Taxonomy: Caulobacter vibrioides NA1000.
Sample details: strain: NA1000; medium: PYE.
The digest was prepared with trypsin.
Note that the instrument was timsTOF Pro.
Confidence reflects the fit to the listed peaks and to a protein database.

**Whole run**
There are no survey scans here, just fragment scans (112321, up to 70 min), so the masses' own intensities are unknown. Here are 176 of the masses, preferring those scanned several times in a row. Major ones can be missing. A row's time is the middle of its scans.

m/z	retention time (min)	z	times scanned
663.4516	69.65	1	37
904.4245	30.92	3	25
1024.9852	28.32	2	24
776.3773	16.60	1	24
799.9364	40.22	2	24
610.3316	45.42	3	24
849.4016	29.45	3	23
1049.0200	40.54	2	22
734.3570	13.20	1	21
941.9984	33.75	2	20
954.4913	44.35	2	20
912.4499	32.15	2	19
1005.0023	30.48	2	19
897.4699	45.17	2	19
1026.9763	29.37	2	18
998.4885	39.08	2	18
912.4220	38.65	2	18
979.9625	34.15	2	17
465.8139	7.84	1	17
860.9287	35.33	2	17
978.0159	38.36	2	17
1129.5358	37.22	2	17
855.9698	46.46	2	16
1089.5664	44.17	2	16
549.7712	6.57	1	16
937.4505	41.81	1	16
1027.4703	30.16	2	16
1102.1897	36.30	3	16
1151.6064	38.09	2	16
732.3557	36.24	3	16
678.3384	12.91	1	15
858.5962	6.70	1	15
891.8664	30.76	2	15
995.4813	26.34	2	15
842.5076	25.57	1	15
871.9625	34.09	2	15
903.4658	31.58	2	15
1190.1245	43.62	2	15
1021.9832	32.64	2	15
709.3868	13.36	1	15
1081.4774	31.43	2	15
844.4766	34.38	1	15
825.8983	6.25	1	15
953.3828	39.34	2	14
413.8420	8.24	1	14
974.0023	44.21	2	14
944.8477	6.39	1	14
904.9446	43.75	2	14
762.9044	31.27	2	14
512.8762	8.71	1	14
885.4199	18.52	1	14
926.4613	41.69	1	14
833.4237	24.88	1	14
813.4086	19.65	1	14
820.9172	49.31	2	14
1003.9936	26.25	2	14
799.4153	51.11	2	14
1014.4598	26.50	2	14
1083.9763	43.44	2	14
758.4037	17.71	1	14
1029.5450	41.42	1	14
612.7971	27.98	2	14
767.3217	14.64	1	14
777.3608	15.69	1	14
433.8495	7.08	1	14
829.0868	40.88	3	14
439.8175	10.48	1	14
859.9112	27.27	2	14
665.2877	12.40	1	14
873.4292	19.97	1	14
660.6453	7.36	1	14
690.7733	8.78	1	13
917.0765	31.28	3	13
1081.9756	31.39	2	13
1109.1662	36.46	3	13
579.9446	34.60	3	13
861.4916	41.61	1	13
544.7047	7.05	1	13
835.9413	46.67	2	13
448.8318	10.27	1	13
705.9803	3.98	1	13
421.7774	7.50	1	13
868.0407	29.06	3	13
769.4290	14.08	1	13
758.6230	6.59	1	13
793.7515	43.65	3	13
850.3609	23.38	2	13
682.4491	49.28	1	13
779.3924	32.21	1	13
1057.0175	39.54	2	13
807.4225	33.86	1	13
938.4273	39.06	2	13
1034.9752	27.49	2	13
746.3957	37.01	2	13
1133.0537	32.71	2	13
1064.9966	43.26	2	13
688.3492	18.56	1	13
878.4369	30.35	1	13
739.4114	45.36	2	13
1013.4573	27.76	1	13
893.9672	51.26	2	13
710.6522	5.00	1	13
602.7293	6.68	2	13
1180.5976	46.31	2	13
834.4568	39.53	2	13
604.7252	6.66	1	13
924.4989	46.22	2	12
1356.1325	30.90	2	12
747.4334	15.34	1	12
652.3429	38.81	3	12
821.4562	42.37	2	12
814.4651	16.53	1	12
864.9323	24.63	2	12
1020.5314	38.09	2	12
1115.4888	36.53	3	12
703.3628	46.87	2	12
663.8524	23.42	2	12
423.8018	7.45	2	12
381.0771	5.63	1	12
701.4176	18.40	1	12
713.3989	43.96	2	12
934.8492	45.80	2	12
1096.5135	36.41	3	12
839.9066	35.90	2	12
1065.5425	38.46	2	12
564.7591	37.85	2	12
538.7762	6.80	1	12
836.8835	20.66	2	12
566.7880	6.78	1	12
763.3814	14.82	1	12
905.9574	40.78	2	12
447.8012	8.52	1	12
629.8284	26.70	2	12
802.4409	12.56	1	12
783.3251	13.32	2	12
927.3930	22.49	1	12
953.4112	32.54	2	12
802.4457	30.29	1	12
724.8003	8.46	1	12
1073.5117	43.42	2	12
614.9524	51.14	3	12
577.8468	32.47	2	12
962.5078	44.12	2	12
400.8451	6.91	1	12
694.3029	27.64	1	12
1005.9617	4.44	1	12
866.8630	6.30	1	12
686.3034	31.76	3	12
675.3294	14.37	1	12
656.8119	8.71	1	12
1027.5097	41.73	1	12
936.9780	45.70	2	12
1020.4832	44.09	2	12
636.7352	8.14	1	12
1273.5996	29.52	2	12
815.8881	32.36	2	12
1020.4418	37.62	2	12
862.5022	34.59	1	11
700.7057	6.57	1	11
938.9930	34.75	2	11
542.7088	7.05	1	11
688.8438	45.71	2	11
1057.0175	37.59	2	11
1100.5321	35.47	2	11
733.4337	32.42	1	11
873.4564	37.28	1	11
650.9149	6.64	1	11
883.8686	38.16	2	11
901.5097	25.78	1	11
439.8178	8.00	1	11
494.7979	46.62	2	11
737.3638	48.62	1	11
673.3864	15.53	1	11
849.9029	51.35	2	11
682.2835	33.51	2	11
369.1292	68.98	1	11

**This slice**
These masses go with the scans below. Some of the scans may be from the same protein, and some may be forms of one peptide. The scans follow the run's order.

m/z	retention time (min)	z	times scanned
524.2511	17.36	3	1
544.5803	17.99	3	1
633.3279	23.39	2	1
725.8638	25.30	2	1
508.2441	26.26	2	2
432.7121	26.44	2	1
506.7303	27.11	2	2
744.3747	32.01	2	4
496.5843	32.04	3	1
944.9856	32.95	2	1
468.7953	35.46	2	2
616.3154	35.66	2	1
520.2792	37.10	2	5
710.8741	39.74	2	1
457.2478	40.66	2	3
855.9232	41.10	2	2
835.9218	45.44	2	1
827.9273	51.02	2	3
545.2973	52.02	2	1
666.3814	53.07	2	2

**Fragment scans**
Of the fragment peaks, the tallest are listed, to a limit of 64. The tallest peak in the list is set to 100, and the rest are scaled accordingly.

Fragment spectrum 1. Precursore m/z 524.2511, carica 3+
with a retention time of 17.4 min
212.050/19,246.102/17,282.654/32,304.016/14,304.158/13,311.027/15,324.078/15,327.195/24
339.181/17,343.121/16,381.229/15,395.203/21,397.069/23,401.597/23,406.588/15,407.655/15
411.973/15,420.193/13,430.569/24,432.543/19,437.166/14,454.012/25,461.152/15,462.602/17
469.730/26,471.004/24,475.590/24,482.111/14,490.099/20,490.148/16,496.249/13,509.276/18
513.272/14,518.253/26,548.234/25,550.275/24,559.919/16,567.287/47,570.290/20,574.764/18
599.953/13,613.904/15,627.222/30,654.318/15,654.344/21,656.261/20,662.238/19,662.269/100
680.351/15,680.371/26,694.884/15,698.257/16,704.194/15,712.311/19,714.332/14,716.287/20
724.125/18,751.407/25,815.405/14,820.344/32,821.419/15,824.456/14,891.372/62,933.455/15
Peptide call: TLHGSAIASANEDRE
Confidence: near certain, 99%
Source protein: Cell division protein FtsA (ftsA, A0A0H3C9K0)
Peak annotations: {"304.158": "y2+", "395.203": "internal LHGS", "496.249": "b5+", "518.253": "prec-H2O+++", "548.234": "y4+", "567.287": "b6+", "662.269": "y5+", "680.371": "b7+", "716.287": "y6-NH3+", "751.407": "b8+", "820.344": "y7+", "891.372": "y8+"}

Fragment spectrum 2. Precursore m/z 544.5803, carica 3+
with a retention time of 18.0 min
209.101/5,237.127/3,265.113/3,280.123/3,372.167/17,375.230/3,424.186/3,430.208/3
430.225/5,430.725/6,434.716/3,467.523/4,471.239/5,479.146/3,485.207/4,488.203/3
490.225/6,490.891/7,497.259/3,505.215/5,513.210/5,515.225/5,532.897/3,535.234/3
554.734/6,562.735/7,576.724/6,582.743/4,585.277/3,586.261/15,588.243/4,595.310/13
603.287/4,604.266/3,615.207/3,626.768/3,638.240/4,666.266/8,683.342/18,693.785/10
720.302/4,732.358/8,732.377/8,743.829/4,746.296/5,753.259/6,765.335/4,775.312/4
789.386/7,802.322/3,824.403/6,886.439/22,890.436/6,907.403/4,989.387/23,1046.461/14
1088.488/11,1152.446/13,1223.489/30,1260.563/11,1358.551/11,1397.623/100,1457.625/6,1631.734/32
Peptide call: not identified

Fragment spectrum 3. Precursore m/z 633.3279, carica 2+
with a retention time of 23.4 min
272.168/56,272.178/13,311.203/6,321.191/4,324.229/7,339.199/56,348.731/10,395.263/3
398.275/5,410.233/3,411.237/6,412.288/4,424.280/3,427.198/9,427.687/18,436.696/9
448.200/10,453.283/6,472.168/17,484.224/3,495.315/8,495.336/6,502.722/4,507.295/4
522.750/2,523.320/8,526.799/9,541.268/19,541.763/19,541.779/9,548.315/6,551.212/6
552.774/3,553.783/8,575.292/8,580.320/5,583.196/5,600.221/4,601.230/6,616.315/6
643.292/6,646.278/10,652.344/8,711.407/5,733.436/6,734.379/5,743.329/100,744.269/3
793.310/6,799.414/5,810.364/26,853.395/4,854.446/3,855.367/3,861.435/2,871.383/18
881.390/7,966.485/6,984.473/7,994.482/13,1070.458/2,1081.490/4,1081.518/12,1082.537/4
Peptide call: IAPLQPGSDDPR
Confidence: near certain, 99%
Source protein: MarR-family transcriptional regulator (CCNA_03025, A0A0H3CC21)
Peak annotations: {"272.168": "y2+", "339.199": "internal PLQ", "395.263": "b4+", "427.198": "y8-H2O++", "427.687": "y8-NH3++", "472.168": "internal PGSDD", "484.224": "y9-NH3++", "523.320": "b5+", "541.268": "y10++", "646.278": "y6+", "743.329": "y7+", "861.435": "b9-H2O+", "871.383": "y8+", "966.485": "a10+", "984.473": "y9+", "994.482": "b10+", "1081.518": "y10+"}

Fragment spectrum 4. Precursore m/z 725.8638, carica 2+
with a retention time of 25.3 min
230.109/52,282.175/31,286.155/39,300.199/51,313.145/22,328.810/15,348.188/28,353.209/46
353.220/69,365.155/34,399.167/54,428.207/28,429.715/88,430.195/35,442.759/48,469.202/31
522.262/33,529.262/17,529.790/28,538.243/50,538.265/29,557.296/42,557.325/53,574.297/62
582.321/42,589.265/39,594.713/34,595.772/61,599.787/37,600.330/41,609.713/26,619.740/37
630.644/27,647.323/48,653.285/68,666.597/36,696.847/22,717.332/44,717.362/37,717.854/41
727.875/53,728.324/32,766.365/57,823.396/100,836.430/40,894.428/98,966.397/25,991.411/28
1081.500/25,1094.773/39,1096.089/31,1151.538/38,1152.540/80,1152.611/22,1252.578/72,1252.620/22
Peptide call: VVTAGEAGLDAEYR
Confidence: near certain, 99%
Source protein: Hydroxyacylglutathione hydrolase (CCNA_00971, A0A0H3C530)
Peak annotations: {"353.220": "b4-H2O+", "538.265": "y4+", "557.296": "b6+", "653.285": "y5+", "717.362": "prec-NH3++", "766.365": "y6+", "823.396": "y7+", "894.428": "y8+", "1151.538": "y11+", "1252.578": "y12+"}

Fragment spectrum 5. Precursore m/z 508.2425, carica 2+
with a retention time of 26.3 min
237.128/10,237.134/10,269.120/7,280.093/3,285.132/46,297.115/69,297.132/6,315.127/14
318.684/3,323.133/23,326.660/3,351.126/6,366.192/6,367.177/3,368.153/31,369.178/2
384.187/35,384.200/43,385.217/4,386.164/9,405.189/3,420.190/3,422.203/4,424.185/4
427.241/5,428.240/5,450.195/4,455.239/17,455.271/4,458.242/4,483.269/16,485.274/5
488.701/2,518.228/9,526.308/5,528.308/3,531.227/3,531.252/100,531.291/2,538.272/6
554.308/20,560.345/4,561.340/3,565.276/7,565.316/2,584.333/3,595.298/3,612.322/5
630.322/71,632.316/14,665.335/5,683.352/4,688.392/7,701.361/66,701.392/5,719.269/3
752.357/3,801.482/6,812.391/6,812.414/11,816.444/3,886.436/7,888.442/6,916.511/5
Peptide call: EGQAVFHVE
Confidence: near certain, 99%
Source protein: Protein-export protein SecB (secB, B8GW20)
Peak annotations: {"237.134": "internal HV", "285.132": "internal FH", "297.115": "b3-H2O+", "315.127": "b3+", "368.153": "b4-H2O+", "384.187": "y3+", "384.200": "internal VFH", "386.164": "b4+", "455.239": "internal AVFH", "483.269": "internal VFHV", "531.252": "y4+", "612.322": "y5-H2O+", "630.322": "y5+", "683.352": "y6-H2O+", "701.361": "y6+", "812.391": "y7-NH3+", "886.436": "y8+"}

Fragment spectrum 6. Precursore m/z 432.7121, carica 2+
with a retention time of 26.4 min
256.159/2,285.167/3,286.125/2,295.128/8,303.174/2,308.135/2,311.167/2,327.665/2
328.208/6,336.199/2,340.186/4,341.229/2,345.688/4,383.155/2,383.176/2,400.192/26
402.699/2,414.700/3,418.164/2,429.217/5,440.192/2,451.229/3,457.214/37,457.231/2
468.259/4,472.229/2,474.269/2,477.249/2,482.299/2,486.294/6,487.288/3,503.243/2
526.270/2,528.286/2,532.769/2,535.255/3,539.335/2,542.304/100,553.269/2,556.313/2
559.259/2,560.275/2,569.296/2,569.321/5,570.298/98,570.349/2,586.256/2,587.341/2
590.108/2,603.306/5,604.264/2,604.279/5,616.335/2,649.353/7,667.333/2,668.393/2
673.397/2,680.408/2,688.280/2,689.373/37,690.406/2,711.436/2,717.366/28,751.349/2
Peptide call: GRADGLFE
Confidence: very likely, 95%
Source protein: Protein-export protein SecB (secB, B8GW20)
Peak annotations: {"285.167": "b3+", "295.128": "y2+", "400.192": "b4+", "429.217": "a5+", "440.192": "b5-NH3+", "457.214": "b5+", "542.304": "a6+", "553.269": "b6-NH3+", "570.298": "b6+", "689.373": "a7+", "717.366": "b7+"}

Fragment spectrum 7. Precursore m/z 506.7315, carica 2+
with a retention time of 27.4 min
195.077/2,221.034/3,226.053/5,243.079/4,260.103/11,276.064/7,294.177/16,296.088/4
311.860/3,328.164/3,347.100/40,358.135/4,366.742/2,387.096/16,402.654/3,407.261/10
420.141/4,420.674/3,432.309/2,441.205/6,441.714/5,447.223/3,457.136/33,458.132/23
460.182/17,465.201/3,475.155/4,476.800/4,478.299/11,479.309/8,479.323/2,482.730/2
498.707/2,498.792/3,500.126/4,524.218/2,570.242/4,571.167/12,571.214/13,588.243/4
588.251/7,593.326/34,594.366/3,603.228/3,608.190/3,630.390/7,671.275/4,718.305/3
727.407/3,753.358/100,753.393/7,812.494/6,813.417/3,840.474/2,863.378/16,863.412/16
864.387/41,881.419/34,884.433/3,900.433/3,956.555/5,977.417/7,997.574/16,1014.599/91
Peptide call: MQC[+57.0215]DALFK
Confidence: near certain, 99%
Source protein: Uridylate kinase (pyrH, Q9A705)
Peak annotations: {"243.079": "b2-NH3+", "260.103": "b2+", "294.177": "y2+", "347.100": "internal C[+57.0215]DA", "407.261": "y3+", "420.141": "b3+", "441.205": "y7++", "447.223": "internal DALF", "460.182": "internal C[+57.0215]DAL", "475.155": "internal QC[+57.0215]DA", "478.299": "y4+", "593.326": "y5+", "753.358": "y6+", "863.412": "y7-H2O+", "864.387": "y7-NH3+", "881.419": "y7+"}

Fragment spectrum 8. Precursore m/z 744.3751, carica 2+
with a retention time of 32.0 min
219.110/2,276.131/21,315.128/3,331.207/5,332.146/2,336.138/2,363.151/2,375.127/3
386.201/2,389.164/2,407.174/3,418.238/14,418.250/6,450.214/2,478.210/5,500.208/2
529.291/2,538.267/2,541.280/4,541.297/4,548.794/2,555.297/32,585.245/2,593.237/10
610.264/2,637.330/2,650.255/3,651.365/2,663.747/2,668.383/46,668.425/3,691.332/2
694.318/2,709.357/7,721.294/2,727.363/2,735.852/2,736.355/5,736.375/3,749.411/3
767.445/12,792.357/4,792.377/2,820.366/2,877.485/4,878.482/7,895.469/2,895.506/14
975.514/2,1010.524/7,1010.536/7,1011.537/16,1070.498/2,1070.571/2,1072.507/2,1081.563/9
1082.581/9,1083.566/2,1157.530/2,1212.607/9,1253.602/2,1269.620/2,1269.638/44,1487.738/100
Peptide call: AFGMADQVLHSGVR
Confidence: near certain, 99%
Source protein: Cell division protein FtsZ (ftsZ, B8H080)
Peak annotations: {"219.110": "b2+", "276.131": "b3+", "315.128": "internal ADQ", "331.207": "y3+", "336.138": "internal FGM", "389.164": "b4-H2O+", "407.174": "b4+", "418.238": "y4+", "450.214": "a5+", "478.210": "b5+", "538.267": "y5-NH3+", "541.297": "y10++", "555.297": "y5+", "593.237": "b6+", "651.365": "y6-NH3+", "668.383": "y6+", "721.294": "b7+", "735.852": "prec-NH3++", "767.445": "y7+", "820.366": "b8+", "877.485": "y8-H2O+", "878.482": "y8-NH3+", "895.506": "y8+", "1010.536": "y9+", "1070.498": "b10+", "1081.563": "y10+", "1157.530": "b11+", "1212.607": "y11+", "1269.638": "y12+", "1487.738": "prec+"}

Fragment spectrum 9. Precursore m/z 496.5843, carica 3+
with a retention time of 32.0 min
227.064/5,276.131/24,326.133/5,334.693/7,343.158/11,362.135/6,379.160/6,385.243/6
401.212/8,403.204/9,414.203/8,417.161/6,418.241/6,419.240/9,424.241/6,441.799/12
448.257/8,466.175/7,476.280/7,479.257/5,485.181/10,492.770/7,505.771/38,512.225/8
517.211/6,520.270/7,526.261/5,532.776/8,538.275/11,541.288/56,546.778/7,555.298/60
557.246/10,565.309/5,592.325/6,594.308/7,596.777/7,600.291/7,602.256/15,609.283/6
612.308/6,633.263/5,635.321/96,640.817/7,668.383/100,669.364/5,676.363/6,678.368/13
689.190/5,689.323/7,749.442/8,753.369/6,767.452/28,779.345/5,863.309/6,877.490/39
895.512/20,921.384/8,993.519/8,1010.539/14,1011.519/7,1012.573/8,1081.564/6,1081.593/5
Same neutral mass as scan 8, in a different charge state and at about the same time. Shared peaks include that scan's y4+, y5+, y6+, y7+, y8+, y9+, y10+ and y10++.
Peptide call: AFGMADQVLHSGVR
Confidence: near certain, 99%
Source protein: Cell division protein FtsZ (ftsZ, B8H080)
Peak annotations: {"276.131": "b3+", "334.693": "y6++", "343.158": "internal DQV", "401.212": "y4-NH3+", "418.241": "y4+", "448.257": "y8++", "505.771": "y9++", "532.776": "y10-NH3++", "538.275": "y5-NH3+", "541.288": "y10++", "555.298": "y5+", "635.321": "y12++", "668.383": "y6+", "749.442": "y7-H2O+", "767.452": "y7+", "877.490": "y8-H2O+", "895.512": "y8+", "993.519": "y9-NH3+", "1010.539": "y9+", "1081.564": "y10+"}

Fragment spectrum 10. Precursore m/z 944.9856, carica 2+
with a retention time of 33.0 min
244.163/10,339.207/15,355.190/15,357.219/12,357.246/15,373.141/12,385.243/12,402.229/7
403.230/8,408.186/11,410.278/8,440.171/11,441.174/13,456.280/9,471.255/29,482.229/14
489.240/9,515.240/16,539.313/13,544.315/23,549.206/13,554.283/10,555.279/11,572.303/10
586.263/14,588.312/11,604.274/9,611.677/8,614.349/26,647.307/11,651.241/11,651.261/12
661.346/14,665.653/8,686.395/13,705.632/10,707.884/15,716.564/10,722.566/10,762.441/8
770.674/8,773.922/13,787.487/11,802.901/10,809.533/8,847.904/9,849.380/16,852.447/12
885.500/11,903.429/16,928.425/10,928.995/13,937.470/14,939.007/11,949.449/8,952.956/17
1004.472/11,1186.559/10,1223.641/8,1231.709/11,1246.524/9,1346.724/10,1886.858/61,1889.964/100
Peptide call: VSVVATGM[+15.9949]DGASIAQIEPK
Confidence: likely, 70%
Source protein: Cell division protein FtsZ (ftsZ, B8H080), if the peptide is right
Peak annotations: {"244.163": "y2+", "357.246": "a4+", "385.243": "b4+", "456.280": "b5+", "539.313": "b6-H2O+", "614.349": "b7+", "885.500": "y8+", "1004.472": "b11+"}

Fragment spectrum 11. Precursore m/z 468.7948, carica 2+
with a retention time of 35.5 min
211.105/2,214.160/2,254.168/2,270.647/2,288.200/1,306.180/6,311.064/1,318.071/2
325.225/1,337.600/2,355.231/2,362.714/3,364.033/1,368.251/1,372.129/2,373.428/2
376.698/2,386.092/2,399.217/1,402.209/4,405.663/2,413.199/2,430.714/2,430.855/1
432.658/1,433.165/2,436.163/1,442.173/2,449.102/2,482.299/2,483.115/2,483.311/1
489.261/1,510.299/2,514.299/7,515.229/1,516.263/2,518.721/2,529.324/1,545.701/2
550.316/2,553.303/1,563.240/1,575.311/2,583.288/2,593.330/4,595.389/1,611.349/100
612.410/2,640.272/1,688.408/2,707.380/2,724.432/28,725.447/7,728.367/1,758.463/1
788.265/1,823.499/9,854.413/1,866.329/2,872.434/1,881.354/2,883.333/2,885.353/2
Peptide call: IVIPIRPE
Confidence: very likely, 95%
Source protein: tRNA (cytidine(34)-2'-O)-methyltransferase (trmL, A0A0H3C4U6)
Peak annotations: {"306.180": "y5++", "514.299": "y4+", "593.330": "y5-H2O+", "611.349": "y5+", "724.432": "y6+", "823.499": "y7+"}

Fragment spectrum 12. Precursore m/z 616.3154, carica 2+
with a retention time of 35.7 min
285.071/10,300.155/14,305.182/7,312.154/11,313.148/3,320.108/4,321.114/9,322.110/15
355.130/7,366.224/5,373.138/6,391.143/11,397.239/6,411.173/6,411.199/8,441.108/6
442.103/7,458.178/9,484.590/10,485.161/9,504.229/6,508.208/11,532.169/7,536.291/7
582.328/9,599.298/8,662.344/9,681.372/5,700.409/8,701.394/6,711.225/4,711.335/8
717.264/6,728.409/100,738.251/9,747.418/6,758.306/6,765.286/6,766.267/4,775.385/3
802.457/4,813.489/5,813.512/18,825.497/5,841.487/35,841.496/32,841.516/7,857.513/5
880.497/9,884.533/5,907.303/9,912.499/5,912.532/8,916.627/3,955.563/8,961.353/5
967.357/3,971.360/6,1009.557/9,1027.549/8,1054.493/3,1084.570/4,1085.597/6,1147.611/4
Peptide call: FRPDVILADGE
Confidence: near certain, 98%
Source protein: Hydroxyacylglutathione hydrolase (CCNA_00971, A0A0H3C530)
Peak annotations: {"300.155": "internal LAD", "312.154": "internal PDV", "320.108": "y3+", "373.138": "y4-H2O+", "391.143": "y4+", "504.229": "y5+", "599.298": "y6-H2O+", "700.409": "a6+", "728.409": "b6+", "841.496": "b7+", "884.533": "a8+", "912.532": "b8+", "1009.557": "b9-H2O+", "1027.549": "b9+", "1084.570": "b10+"}

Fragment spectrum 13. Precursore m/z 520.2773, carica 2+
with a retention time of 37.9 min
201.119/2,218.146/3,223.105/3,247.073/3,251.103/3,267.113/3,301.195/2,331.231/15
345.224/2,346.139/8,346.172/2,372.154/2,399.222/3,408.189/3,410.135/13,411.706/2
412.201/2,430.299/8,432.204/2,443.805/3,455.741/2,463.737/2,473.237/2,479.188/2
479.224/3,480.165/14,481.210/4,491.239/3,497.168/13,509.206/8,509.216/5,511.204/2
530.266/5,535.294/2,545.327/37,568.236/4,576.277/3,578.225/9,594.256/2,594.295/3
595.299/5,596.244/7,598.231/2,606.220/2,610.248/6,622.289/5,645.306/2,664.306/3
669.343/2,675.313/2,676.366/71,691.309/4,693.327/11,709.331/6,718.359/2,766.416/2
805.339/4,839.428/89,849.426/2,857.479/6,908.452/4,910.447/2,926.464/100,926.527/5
Peptide call: LSYMDVLAK
Confidence: near certain, 99%
Source protein: Uridylate kinase (pyrH, Q9A705)
Peak annotations: {"201.119": "b2+", "218.146": "y2+", "223.105": "internal SY-CO", "247.073": "internal MD", "251.103": "internal SY", "331.231": "y3+", "346.139": "internal MDV", "346.172": "b3-H2O+", "399.222": "internal DVLA", "410.135": "internal YMD", "411.706": "y7-NH3++", "430.299": "y4+", "463.737": "y8++", "497.168": "internal SYMD", "509.206": "internal YMDV", "545.327": "y5+", "610.248": "b5+", "676.366": "y6+", "691.309": "b6-H2O+", "709.331": "b6+", "839.428": "y7+", "908.452": "y8-H2O+", "926.464": "y8+"}

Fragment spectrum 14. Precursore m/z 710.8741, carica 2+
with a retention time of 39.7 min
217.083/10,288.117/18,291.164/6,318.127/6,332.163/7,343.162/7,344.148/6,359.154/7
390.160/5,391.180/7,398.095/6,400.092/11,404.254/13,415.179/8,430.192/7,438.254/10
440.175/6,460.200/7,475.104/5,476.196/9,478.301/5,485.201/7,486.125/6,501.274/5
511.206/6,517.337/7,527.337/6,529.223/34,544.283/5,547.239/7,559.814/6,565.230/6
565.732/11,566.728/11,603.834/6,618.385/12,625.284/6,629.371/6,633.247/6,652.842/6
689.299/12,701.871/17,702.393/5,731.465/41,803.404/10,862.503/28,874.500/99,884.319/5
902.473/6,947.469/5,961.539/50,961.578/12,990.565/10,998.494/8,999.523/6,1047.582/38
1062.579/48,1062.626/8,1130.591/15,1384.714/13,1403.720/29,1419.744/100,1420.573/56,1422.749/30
Peptide call: TDAATSPALDFIAK
Confidence: very likely, 90%
Source protein: Glutaredoxin (CCNA_02591, A0A0H3CA63)
Peak annotations: {"217.083": "b2+", "288.117": "b3+", "359.154": "b4+", "460.200": "b5+", "478.301": "y4+", "529.223": "b6-H2O+", "547.239": "b6+", "701.871": "prec-H2O++", "874.500": "y8+", "961.539": "y9+", "1062.579": "y10+"}
Probably mixed in: VGDTGQMLTLIGSK (2+), giving y3+ 291.164, b5+ 430.192, y7+ 731.465, y8+ 862.503, y9+ 990.565, y10+ 1047.582

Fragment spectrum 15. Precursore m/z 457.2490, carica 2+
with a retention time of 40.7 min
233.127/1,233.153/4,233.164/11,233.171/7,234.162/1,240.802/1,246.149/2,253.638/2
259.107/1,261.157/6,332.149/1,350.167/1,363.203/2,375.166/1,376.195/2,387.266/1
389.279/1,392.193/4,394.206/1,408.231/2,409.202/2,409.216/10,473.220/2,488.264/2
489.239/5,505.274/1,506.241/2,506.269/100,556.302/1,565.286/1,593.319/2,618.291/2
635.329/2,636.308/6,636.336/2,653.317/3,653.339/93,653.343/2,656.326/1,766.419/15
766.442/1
Peptide call: FLFPYAR
Confidence: near certain, 99%
Source protein: Protein-export protein SecB (secB, B8GW20)
Peak annotations: {"233.164": "a2+", "253.638": "y4++", "261.157": "b2+", "392.193": "y3-NH3+", "408.231": "b3+", "409.216": "y3+", "489.239": "y4-NH3+", "505.274": "b4+", "506.269": "y4+", "636.308": "y5-NH3+", "653.339": "y5+", "766.419": "y6+"}

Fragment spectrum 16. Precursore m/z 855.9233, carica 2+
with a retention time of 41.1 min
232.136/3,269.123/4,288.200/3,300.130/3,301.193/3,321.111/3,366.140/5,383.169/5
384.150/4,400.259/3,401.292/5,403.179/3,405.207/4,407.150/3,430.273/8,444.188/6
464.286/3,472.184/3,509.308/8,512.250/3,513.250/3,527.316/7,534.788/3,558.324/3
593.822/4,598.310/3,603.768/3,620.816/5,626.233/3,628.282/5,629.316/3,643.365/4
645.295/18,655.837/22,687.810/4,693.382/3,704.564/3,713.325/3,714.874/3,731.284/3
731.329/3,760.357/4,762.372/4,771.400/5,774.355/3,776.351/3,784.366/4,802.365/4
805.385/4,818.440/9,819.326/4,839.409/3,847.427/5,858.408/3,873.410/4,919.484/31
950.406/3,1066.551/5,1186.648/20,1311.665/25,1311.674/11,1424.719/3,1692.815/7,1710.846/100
Peptide call: AGTGNPFFTTDTAAALR
Confidence: very likely, 90%
Source protein: Uridylate kinase (pyrH, Q9A705)
Peak annotations: {"269.123": "b4-H2O+", "288.200": "y2+", "383.169": "b5-H2O+", "384.150": "b5-NH3+", "430.273": "y4+", "598.310": "y11-H2O++", "628.282": "b7-NH3+", "645.295": "b7+", "655.837": "y12++", "774.355": "b8-H2O+", "818.440": "y8+", "847.427": "prec-NH3++", "919.484": "y9+", "1066.551": "y10+", "1424.719": "y13+", "1710.846": "prec+"}

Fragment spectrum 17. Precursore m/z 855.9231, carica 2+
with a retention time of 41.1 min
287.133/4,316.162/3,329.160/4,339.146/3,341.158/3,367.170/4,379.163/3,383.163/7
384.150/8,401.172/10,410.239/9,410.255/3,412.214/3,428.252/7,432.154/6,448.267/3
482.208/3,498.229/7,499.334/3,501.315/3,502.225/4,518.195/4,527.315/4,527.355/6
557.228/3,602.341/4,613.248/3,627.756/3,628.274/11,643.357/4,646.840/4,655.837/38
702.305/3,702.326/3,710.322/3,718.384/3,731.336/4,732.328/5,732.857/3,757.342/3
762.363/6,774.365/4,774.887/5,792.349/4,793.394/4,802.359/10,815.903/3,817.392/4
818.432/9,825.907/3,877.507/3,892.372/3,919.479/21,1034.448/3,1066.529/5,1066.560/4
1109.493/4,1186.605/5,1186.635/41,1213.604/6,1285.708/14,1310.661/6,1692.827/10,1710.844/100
Same precursor as scan 16 and at about the same time. Shared peaks include that scan's y8+, y9+, y10+ and y12++.
Peptide call: AGTGNPFFTTDTAAALR
Confidence: near certain, 99%
Source protein: Uridylate kinase (pyrH, Q9A705)
Peak annotations: {"287.133": "b4+", "383.163": "b5-H2O+", "384.150": "b5-NH3+", "401.172": "b5+", "498.229": "b6+", "501.315": "y5+", "628.274": "b7-NH3+", "646.840": "y12-H2O++", "655.837": "y12++", "732.857": "y14-NH3++", "774.365": "b8-H2O+", "792.349": "b8+", "818.432": "y8+", "919.479": "y9+", "1066.560": "y10+", "1109.493": "b11+", "1213.604": "y11+", "1310.661": "y12+", "1710.844": "prec+"}

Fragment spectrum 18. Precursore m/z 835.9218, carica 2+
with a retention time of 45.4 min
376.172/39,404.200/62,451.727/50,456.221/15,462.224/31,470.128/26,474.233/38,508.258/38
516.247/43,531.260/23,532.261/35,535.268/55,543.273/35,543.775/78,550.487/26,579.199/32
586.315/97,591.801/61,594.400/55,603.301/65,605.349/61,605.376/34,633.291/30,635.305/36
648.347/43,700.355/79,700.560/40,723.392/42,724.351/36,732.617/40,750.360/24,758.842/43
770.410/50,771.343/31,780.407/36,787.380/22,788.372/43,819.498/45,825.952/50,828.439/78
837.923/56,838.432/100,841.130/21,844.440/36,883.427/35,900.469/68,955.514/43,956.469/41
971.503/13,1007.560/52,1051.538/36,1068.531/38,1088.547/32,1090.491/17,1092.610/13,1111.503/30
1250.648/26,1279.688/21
Peptide call: ALM[+15.9949]AAQNAIANPLLDE
Confidence: very likely, 90%
Source protein: Cell division protein FtsZ (ftsZ, B8H080)
Peak annotations: {"376.172": "y3+", "586.315": "y5+", "700.355": "y6+", "787.380": "b8+", "900.469": "b9+", "955.514": "y9+", "971.503": "b10+", "1051.538": "y10-H2O+", "1068.531": "b11-NH3+", "1250.648": "y12-H2O+"}

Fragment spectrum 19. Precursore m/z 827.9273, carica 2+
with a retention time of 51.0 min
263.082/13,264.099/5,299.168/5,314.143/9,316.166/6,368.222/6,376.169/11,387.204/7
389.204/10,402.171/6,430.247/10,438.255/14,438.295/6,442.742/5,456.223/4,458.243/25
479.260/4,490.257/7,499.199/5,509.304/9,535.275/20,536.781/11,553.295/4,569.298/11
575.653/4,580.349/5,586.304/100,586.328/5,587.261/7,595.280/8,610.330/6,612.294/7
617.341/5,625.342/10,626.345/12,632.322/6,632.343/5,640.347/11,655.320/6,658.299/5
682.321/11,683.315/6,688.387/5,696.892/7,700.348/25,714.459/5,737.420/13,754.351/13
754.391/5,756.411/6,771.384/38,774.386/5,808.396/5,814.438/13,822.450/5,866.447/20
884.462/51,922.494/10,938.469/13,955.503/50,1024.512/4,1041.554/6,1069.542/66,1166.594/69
Relative to scan 18, this peptide measures about 15.99 Da lighter. Recurring here: that scan's y3+. Moved by the same mass: scan 18's b8+ to 771.384, b9+ to 884.462, b10+ to 955.503.
Peptide call: ALMAAQNAIANPLLDE
Confidence: near certain, 99%
Source protein: Cell division protein FtsZ (ftsZ, B8H080)
Peak annotations: {"263.082": "y2+", "299.168": "internal NAI", "314.143": "internal AQN", "316.166": "b3+", "376.169": "y3+", "387.204": "b4+", "430.247": "a5+", "458.243": "b5+", "586.304": "b6+", "682.321": "b7-H2O+", "683.315": "b7-NH3+", "700.348": "b7+", "754.351": "b8-NH3+", "771.384": "b8+", "866.447": "b9-H2O+", "884.462": "b9+", "938.469": "b10-NH3+", "955.503": "b10+", "1069.542": "b11+", "1166.594": "b12+"}

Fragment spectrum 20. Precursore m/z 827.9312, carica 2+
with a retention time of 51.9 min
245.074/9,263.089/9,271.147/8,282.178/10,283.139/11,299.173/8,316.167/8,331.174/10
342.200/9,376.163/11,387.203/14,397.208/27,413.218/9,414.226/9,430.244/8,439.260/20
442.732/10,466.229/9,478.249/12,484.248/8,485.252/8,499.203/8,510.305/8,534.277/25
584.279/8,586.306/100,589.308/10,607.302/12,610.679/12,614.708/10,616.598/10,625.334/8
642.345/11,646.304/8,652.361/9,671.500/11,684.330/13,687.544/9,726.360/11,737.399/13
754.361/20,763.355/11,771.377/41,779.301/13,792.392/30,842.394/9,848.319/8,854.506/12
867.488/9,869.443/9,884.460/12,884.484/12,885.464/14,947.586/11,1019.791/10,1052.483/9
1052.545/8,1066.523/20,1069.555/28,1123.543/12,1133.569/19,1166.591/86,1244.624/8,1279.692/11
The same precursor as scan 19. Recurring here: scan 19's b3+, b4+, b6+, b8+, b9+, b11+, b12+ and y2+.
Peptide call: ALMAAQNAIANPLLDE
Confidence: near certain, 99%
Source protein: Cell division protein FtsZ (ftsZ, B8H080)
Peak annotations: {"245.074": "y2-H2O+", "263.089": "y2+", "283.139": "internal ANP", "299.173": "internal NAI", "316.167": "b3+", "342.200": "internal LLD", "387.203": "b4+", "586.306": "b6+", "754.361": "b8-NH3+", "771.377": "b8+", "884.460": "b9+", "884.484": "y8+", "1052.545": "y10-NH3+", "1069.555": "b11+", "1166.591": "b12+", "1279.692": "b13+"}

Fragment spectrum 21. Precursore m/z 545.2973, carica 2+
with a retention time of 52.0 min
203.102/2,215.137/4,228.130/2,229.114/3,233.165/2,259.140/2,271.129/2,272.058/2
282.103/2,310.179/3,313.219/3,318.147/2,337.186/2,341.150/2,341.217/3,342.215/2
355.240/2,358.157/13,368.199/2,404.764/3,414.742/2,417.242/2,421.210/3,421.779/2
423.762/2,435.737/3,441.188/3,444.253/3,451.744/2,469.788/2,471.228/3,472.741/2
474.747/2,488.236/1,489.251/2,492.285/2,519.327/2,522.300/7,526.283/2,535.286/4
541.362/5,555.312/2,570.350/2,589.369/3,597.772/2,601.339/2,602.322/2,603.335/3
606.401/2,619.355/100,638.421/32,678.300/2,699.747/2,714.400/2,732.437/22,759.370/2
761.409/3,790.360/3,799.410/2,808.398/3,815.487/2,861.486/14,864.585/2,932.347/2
Peptide call: DLEIPSFLR
Confidence: very likely, 95%
Source protein: Cell division protein FtsZ (ftsZ, B8H080)
Peak annotations: {"229.114": "b2+", "310.179": "y5++", "358.157": "b3+", "522.300": "y4+", "601.339": "y5-H2O+", "602.322": "y5-NH3+", "619.355": "y5+", "732.437": "y6+", "861.486": "y7+"}

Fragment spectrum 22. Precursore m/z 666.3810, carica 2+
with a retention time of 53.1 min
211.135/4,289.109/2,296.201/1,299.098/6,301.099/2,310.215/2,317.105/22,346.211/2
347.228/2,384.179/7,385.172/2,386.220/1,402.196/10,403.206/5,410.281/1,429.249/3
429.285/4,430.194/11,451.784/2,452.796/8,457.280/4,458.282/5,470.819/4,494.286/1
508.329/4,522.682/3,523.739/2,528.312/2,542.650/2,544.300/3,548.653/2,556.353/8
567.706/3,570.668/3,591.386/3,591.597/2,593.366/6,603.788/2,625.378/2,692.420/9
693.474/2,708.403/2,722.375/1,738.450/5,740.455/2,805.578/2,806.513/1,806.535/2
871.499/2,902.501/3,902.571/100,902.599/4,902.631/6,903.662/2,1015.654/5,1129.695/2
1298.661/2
Peptide call: DSNIPIVVFSIK
Confidence: very likely, 90%
Source protein: Uridylate kinase (pyrH, Q9A705)
Peak annotations: {"289.109": "a3+", "299.098": "b3-H2O+", "317.105": "b3+", "346.211": "internal VVF", "347.228": "y3+", "402.196": "a4+", "430.194": "b4+", "451.784": "y8++", "508.329": "y9++", "556.353": "y10-H2O++", "593.366": "y5+", "722.375": "b7-NH3+", "902.571": "y8+", "1015.654": "y9+", "1129.695": "y10+"}

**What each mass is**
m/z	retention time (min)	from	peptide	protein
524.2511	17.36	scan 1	TLHGSAIASANEDRE	ftsA
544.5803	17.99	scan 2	no label	-
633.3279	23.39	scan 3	IAPLQPGSDDPR	MarR-family transcriptional regulator (A0A0H3CC21)
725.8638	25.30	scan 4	VVTAGEAGLDAEYR	Hydroxyacylglutathione hydrolase (A0A0H3C530)
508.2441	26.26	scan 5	EGQAVFHVE	secB
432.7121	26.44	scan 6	GRADGLFE	secB
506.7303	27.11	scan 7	MQC[+57.0215]DALFK	pyrH
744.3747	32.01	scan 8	AFGMADQVLHSGVR	ftsZ
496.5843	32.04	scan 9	AFGMADQVLHSGVR	ftsZ
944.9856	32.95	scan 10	VSVVATGM[+15.9949]DGASIAQIEPK (uncertain)	ftsZ, if the peptide is right
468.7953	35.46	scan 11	IVIPIRPE	trmL
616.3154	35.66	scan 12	FRPDVILADGE	Hydroxyacylglutathione hydrolase (A0A0H3C530)
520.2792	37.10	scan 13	LSYMDVLAK	pyrH
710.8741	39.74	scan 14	TDAATSPALDFIAK	Glutaredoxin (A0A0H3CA63)
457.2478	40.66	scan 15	FLFPYAR	secB
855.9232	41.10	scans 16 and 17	AGTGNPFFTTDTAAALR	pyrH
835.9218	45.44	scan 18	ALM[+15.9949]AAQNAIANPLLDE	ftsZ
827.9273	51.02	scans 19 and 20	ALMAAQNAIANPLLDE	ftsZ
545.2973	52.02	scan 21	DLEIPSFLR	ftsZ
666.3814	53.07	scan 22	DSNIPIVVFSIK	pyrH

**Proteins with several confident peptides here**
- Scans 4 and 12: 2 peptides of Hydroxyacylglutathione hydrolase (CCNA_00971, A0A0H3C530). These scans cover residues 125-135 and 282-295 of its 297 residues.
- Scans 5, 6 and 15: 3 peptides of Protein-export protein SecB (secB, B8GW20). These scans cover residues 61-68, 80-88 and 116-122 of its 163 residues.
- Scans 7, 13, 16, 17 and 22: 4 peptides of Uridylate kinase (pyrH, Q9A705). These scans cover residues 137-153, 157-164, 188-196 and 211-222 of its 246 residues.
- Scans 8, 9, 18, 19, 20 and 21: 3 peptides of Cell division protein FtsZ (ftsZ, B8H080). These scans cover residues 185-198, 240-255 and 496-504 of its 508 residues. Scan 10 may belong here too.